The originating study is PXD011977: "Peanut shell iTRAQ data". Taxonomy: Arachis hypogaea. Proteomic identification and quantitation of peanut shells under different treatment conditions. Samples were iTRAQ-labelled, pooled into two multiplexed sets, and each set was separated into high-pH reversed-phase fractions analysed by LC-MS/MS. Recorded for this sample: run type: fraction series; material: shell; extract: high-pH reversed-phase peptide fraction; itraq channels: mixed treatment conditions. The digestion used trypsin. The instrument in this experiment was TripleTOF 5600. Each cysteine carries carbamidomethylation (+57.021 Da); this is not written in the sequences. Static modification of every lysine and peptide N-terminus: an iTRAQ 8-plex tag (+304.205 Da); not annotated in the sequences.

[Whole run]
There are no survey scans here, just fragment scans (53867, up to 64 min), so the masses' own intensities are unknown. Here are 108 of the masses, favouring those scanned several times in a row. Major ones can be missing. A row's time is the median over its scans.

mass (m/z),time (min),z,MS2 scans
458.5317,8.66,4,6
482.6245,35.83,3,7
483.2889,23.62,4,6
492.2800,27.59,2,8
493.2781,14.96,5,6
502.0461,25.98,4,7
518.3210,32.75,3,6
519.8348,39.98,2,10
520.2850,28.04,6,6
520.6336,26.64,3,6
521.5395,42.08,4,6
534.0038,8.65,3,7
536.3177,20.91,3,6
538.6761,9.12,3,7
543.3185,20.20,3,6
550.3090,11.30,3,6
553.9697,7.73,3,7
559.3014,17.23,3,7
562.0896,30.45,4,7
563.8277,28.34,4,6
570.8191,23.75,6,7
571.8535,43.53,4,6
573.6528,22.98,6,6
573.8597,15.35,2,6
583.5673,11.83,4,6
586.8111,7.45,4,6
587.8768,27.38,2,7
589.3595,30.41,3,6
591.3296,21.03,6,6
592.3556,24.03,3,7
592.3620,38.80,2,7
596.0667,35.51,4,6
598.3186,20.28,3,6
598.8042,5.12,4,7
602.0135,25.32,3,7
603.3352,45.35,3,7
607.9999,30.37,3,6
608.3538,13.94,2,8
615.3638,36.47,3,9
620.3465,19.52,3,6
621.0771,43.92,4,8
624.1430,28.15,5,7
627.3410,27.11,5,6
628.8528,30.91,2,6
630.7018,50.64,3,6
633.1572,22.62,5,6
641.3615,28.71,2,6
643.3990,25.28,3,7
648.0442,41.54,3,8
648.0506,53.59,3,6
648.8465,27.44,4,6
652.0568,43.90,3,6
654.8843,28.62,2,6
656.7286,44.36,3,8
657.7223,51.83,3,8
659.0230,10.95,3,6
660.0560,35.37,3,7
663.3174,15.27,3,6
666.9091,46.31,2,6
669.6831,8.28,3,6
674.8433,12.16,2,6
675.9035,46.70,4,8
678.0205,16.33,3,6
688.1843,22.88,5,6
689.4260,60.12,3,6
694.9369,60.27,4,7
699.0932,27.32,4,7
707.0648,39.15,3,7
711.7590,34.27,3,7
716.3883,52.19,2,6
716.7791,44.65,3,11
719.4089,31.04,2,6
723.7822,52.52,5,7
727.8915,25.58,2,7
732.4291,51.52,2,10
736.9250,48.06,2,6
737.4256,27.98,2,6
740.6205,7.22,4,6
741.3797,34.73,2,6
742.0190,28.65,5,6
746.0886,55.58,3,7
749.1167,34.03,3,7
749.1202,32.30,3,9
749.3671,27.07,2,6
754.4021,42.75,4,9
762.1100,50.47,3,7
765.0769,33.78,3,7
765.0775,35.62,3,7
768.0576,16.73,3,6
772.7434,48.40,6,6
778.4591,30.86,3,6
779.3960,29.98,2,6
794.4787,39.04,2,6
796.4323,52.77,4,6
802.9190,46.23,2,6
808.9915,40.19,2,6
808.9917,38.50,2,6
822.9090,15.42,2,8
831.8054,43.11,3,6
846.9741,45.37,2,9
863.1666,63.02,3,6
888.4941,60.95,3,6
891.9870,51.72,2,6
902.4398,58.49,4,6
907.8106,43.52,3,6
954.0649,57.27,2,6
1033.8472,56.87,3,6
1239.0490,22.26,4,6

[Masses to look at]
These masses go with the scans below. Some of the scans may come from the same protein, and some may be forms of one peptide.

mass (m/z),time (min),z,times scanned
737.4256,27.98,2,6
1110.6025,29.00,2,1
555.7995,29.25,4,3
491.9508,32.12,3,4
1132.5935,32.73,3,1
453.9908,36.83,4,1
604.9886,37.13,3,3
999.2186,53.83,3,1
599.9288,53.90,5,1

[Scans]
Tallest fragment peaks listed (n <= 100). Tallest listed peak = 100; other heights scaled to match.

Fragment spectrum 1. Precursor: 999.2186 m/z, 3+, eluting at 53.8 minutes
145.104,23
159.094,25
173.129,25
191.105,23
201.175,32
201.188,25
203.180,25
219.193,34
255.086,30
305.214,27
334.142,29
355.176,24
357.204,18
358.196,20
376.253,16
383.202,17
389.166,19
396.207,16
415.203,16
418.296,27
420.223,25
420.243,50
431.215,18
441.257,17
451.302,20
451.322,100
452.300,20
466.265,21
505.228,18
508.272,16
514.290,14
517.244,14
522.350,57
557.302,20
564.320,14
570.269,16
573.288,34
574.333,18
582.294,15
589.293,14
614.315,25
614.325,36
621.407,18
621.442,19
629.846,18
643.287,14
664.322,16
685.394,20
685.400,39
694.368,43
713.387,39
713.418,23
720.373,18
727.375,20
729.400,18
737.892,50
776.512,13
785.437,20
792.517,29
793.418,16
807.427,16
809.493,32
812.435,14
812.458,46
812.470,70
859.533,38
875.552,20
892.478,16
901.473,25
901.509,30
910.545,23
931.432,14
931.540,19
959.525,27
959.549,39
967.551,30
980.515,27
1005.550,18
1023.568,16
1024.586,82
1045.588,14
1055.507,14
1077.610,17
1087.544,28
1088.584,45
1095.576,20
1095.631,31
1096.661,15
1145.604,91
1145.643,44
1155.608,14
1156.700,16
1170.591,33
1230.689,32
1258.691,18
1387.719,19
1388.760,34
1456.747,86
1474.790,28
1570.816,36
Peak annotations: 451.322 [y1]; 522.350 [y2]; 809.493 [y5]; 910.545 [y6]; 967.551 [y7]; 1024.586 [y8]; 1095.631 [y9]; 420.243 [b1]; 557.302 [b2]; 614.315 [b3]; 713.387 [b4]; 357.204 [b4(2+)]; 812.458 [b5]; 959.525 [b6]; 1088.584 [b7]; 1145.604 [b8]; 573.288 [b8(2+)]; 1258.691 [b9]; 629.846 [b9(2+)]; 1387.719 [b10]; 694.368 [b10(2+)]; 1474.790 [b11]; 737.892 [b11(2+)]; 901.473 [b14(2+)]; 1077.610 [y9-H2O]; 1456.747 [b11-H2O]; 892.478 [b14-H2O(2+)]; 685.400 [a4]; 931.540 [a6]; 1230.689 [a9]; 334.142 [internal FEG]; 305.214 [whole tag]
Candidate sequences:
* DHGVVFEGLESIVDVAGGTGMVAK: 99%

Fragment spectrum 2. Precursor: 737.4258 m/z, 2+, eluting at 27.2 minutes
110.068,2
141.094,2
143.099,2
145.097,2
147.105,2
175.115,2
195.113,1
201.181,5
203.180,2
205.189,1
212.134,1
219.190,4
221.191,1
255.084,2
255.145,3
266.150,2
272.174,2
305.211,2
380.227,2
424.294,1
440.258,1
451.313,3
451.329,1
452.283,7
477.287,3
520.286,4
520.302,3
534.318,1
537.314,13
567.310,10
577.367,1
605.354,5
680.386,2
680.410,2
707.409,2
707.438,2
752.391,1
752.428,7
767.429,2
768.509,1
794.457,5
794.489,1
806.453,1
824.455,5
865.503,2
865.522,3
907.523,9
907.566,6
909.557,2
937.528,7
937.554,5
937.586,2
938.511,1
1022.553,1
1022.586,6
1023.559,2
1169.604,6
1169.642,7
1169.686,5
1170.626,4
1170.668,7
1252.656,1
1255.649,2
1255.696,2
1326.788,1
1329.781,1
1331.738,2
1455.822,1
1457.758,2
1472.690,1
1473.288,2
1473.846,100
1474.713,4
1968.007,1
Peak annotations: 272.174 [y2]; 440.258 [y4]; 537.314 [y5]; 707.409 [y7]; 794.457 [y8]; 907.523 [y9]; 1022.553 [y10]; 452.283 [b1]; 567.310 [b2]; 680.386 [b3]; 767.429 [b4]; 824.455 [b5]; 937.528 [b6]; 255.145 [y2-NH3]; 520.286 [y5-NH3]; 424.294 [a1]; 1473.846 [parent]; 266.150 [internal PPA]; 305.211 [whole tag]
Candidate sequences:
* FDLSGIPPAPR: 99%

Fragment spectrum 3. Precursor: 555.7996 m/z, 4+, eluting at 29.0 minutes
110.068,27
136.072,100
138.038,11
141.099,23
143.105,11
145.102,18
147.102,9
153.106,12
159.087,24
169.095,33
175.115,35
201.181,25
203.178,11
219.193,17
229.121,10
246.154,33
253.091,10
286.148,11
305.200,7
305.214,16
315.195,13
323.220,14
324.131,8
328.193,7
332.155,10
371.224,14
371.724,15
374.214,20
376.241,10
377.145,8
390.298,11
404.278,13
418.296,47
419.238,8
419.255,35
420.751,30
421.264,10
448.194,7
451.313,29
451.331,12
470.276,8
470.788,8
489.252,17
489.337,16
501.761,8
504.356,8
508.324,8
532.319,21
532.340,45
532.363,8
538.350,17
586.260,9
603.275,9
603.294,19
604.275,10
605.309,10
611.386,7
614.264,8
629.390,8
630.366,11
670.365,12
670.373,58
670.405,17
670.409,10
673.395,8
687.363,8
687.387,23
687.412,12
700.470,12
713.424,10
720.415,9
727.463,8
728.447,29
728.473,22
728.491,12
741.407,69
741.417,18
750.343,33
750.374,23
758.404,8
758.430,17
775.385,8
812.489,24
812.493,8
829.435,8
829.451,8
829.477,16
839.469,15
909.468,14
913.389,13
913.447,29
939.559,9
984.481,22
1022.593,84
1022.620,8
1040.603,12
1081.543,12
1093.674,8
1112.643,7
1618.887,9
Peak annotations: 374.214 [y3]; 603.275 [y5]; 750.343 [y6]; 418.296 [b1]; 670.373 [b3]; 741.417 [b4]; 420.751 [b5(2+)]; 939.559 [b6]; 470.276 [b6(2+)]; 1040.603 [b7]; 286.148 [y2-NH3]; 586.260 [y5-NH3]; 1022.593 [b7-H2O]; 390.298 [a1]; 713.424 [a4]; 324.131 [internal HDA]; 377.145 [internal FND]; 305.214 [whole tag]
Candidate sequences:
* IHDAVVTVPAYFNDAQR: 99%

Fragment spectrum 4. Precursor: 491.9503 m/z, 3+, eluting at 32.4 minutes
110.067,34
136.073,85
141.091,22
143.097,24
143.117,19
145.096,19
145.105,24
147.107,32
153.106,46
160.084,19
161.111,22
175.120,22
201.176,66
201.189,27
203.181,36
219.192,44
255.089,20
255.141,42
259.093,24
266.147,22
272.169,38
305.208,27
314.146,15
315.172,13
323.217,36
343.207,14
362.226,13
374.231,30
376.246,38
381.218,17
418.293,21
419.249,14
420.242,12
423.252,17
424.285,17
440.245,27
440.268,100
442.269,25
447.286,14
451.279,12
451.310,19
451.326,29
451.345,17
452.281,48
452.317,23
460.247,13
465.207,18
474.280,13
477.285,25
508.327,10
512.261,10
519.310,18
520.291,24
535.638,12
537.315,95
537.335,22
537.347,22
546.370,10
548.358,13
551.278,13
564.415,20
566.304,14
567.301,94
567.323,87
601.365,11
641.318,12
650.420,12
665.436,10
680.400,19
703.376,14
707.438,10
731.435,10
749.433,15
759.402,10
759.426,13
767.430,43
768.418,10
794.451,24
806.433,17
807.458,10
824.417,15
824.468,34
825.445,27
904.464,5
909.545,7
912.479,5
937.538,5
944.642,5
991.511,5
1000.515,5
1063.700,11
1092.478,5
The same neutral mass as scan 2, in a different charge state, but 5 min later. Recurring here: scan 2's b2, b3, b4, b6, y2, y4, y5 and y8.
Peak annotations: 175.120 [y1]; 272.169 [y2]; 343.207 [y3]; 440.268 [y4]; 537.315 [y5]; 794.451 [y8]; 452.281 [b1]; 567.301 [b2]; 680.400 [b3]; 767.430 [b4]; 937.538 [b6]; 255.141 [y2-NH3]; 520.291 [y5-NH3]; 806.433 [b5-H2O]; 424.285 [a1]
Candidate sequences:
* FDLSGIPPAPR: 99%

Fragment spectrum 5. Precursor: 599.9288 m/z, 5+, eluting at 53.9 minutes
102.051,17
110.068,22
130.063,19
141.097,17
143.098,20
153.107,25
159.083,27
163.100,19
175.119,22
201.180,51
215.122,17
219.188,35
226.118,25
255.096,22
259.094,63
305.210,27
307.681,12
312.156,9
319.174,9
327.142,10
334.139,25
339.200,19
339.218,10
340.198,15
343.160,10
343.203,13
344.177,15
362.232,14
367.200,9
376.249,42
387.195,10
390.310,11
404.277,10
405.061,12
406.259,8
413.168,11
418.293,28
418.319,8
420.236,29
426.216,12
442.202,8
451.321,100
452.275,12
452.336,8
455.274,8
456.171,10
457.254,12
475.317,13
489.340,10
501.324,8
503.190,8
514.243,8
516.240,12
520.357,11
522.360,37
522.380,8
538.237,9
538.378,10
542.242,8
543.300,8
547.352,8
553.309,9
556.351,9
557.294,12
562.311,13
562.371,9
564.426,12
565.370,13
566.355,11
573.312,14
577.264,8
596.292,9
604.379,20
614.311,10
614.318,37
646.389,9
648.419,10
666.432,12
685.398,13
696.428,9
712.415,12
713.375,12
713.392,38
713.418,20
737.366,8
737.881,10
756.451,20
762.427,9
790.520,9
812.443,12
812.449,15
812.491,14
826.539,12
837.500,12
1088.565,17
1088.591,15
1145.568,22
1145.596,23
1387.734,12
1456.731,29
The same neutral mass as scan 1, in a different charge state and at about the same time. Shared peaks include that scan's b4, b5, b7, b8, b10, b11(2+), y1 and y2.
Peak annotations: 451.321 [y1]; 522.360 [y2]; 420.236 [b1]; 557.294 [b2]; 614.318 [b3]; 713.392 [b4]; 812.449 [b5]; 1088.565 [b7]; 1145.596 [b8]; 1387.734 [b10]; 737.881 [b11(2+)]; 1456.731 [b11-H2O]; 685.398 [a4]; 334.139 [internal FEG]; 343.160 [internal DVAG]; 110.068 [imm. H]
Candidate sequences:
* DHGVVFEGLESIVDVAGGTGMVAK: 90%

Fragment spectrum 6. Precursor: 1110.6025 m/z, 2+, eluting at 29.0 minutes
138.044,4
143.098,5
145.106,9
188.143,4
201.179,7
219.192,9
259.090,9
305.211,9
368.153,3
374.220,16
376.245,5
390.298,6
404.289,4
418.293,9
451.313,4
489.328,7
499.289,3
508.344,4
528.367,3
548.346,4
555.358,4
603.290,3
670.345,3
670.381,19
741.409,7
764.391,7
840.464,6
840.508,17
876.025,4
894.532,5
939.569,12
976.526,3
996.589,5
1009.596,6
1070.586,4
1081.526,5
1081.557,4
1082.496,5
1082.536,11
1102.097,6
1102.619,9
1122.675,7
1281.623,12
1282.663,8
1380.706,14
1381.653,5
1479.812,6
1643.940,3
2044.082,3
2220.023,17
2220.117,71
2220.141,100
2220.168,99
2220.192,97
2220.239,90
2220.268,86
Same neutral mass as scan 3, in a different charge state and at about the same time. The peaks in common include scan 3's b1, b3, b4, b6, y3 and y5.
Peak annotations: 374.220 [y3]; 603.290 [y5]; 1081.526 [y9]; 1281.623 [y11]; 1380.706 [y12]; 418.293 [b1]; 555.358 [b2]; 670.381 [b3]; 741.409 [b4]; 840.508 [b5]; 939.569 [b6]; 390.298 [a1]; 1102.097 [parent-NH3(2+)]; 2220.192 [parent]
Candidate sequences:
* IHDAVVTVPAYFNDAQR: 90%

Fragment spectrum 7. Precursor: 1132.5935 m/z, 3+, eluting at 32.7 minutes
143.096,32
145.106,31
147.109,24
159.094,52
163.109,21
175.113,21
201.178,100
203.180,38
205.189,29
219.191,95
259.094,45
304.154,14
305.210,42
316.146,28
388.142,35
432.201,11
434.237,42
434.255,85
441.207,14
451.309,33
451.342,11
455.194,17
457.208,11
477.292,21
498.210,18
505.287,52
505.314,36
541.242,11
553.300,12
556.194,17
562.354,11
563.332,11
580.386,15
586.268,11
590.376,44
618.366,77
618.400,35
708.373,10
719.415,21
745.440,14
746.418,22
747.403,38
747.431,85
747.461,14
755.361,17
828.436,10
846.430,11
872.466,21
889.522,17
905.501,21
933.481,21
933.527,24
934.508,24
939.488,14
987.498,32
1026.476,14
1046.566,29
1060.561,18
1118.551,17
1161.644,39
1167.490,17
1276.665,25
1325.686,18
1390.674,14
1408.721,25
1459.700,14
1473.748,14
Peak annotations: 451.309 [y1]; 872.466 [y4]; 987.498 [y5]; 939.488 [y10(2+)]; 1060.561 [y12(2+)]; 434.255 [b1]; 505.287 [b2]; 618.366 [b3]; 747.431 [b4]; 933.481 [b5]; 1046.566 [b6]; 1390.674 [b9]; 562.354 [y2-H2O]; 563.332 [y2-NH3]; 477.292 [a2]; 590.376 [a3]; 719.415 [a4]; 905.501 [a5]; 159.094 [imm. W]; 305.210 [whole tag]
Candidate sequences:
* EALEWLDDNQTVEKEDYEEK: 99%

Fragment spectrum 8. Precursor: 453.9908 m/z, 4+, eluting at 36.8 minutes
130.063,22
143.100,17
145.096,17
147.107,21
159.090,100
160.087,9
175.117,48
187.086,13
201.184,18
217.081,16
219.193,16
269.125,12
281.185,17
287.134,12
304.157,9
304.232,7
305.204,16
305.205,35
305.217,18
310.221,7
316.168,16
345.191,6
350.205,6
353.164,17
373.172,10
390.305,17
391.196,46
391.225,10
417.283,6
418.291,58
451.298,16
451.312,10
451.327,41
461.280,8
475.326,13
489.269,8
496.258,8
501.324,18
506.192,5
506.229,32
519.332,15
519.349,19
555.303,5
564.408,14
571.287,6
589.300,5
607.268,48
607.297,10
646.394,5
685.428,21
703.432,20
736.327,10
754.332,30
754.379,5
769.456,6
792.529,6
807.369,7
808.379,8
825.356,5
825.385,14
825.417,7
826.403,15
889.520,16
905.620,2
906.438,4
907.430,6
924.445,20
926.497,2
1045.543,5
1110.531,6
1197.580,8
Peak annotations: 175.117 [y1]; 304.157 [y2]; 391.196 [y3]; 506.229 [y4]; 607.268 [y5]; 754.332 [y6]; 825.385 [y7]; 924.445 [y8]; 1110.531 [y9]; 418.291 [b1]; 519.349 [b2]; 703.432 [b4]; 889.520 [b5]; 287.134 [y2-NH3]; 736.327 [y6-H2O]; 807.369 [y7-H2O]; 906.438 [y8-H2O]; 907.430 [y8-NH3]; 685.428 [b4-H2O]; 390.305 [a1]; 217.081 [internal TD]; 159.090 [imm. W]
Candidate sequences:
* ITPSWVAFTDSER: 99%

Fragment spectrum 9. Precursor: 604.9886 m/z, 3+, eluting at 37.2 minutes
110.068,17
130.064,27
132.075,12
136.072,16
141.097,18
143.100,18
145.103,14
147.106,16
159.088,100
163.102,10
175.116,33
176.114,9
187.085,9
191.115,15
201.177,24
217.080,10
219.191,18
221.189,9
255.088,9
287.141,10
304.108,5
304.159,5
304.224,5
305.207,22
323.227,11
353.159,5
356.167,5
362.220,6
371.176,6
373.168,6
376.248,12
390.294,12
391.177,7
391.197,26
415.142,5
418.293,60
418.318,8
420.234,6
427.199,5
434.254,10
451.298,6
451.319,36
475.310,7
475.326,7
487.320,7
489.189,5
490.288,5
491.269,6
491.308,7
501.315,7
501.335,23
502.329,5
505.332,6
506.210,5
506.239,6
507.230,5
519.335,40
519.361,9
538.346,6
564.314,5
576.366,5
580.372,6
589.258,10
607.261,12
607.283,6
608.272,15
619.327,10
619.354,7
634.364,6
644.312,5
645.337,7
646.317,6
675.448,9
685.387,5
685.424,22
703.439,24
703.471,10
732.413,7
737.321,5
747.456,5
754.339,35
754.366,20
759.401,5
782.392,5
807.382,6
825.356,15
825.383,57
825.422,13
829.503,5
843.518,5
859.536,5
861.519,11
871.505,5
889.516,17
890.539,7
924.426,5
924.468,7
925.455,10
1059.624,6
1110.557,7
The same neutral mass as scan 8, in a different charge state and at about the same time. Recurring here: that scan's b5, y1, y2, y3, y5, y6, y7 and y8.
Peak annotations: 175.116 [y1]; 304.159 [y2]; 391.197 [y3]; 607.261 [y5]; 754.339 [y6]; 825.383 [y7]; 924.426 [y8]; 418.293 [b1]; 519.335 [b2]; 703.439 [b4]; 889.516 [b5]; 1059.624 [b7]; 287.141 [y2-NH3]; 489.189 [y4-NH3]; 589.258 [y5-H2O]; 737.321 [y6-NH3]; 501.335 [b2-H2O]; 685.424 [b4-H2O]; 871.505 [b5-H2O]; 390.294 [a1]
Candidate sequences:
* ITPSWVAFTDSER: 99%

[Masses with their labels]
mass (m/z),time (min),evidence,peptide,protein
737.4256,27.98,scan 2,FDLSGIPPAPR,Luminal-binding protein (A0A444ZZW8)
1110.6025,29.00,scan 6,IHDAVVTVPAYFNDAQR,Luminal-binding protein (A0A444ZZW8)
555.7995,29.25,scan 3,IHDAVVTVPAYFNDAQR,Luminal-binding protein (A0A444ZZW8)
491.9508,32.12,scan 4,FDLSGIPPAPR,Luminal-binding protein (A0A444ZZW8)
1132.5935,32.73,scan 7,EALEWLDDNQTVEKEDYEEK,Luminal-binding protein (A0A444ZZW8)
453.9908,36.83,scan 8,ITPSWVAFTDSER,Luminal-binding protein (A0A444ZZW8)
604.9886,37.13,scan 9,ITPSWVAFTDSER,Luminal-binding protein (A0A444ZZW8)
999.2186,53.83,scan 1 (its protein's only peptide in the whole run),DHGVVFEGLESIVDVAGGTGMVAK,isoflavone 7-O-methyltransferase (A0A445C0Y9) (rests on one peptide)
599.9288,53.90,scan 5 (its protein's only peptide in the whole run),DHGVVFEGLESIVDVAGGTGMVAK,isoflavone 7-O-methyltransferase (A0A445C0Y9) (rests on one peptide)

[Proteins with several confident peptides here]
- Scans 2, 3, 4, 6, 7, 8 and 9: 4 peptides of Luminal-binding protein (Ahy_B03g064597, A0A444ZZW8). These scans cover residues 68-80, 171-187, 490-500 and 608-627 of its 666 residues.